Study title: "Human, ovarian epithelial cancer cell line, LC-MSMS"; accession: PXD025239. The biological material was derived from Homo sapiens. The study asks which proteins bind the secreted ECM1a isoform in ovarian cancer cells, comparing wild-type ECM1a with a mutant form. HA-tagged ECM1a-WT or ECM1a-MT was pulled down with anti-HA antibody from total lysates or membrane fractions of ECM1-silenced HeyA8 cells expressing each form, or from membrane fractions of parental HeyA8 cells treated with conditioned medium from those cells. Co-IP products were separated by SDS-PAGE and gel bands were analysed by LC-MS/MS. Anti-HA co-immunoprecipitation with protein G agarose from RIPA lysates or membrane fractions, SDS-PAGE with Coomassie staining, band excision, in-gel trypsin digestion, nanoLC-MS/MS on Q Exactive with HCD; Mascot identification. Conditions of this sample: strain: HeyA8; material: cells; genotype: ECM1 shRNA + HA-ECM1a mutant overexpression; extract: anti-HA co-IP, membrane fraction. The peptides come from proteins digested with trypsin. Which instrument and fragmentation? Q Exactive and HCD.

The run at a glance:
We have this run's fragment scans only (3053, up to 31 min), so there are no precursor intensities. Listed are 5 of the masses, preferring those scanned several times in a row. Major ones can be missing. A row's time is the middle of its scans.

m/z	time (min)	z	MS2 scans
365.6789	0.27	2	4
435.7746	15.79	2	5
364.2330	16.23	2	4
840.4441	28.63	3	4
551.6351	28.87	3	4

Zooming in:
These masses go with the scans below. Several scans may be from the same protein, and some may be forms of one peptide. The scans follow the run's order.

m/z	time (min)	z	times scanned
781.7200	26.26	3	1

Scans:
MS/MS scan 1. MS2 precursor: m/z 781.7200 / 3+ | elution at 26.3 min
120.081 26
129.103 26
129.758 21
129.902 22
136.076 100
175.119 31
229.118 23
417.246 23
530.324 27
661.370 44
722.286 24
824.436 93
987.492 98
Interpretation: EDKIEAEAEVELYYMILER [highly likely, 90%]
Source protein: N-alpha-acetyltransferase 25, NatB auxiliary subunit (NAA25, Q14CX7)
What each peak is: 136.076 (immonium Y); 175.119 (y1); 229.118 (internal EV); 417.246 (y3); 530.324 (y4); 661.370 (y5); 824.436 (y6); 987.492 (y7)

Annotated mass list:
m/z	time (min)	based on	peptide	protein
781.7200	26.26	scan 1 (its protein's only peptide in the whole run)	EDKIEAEAEVELYYMILER	NAA25 (rests on one peptide)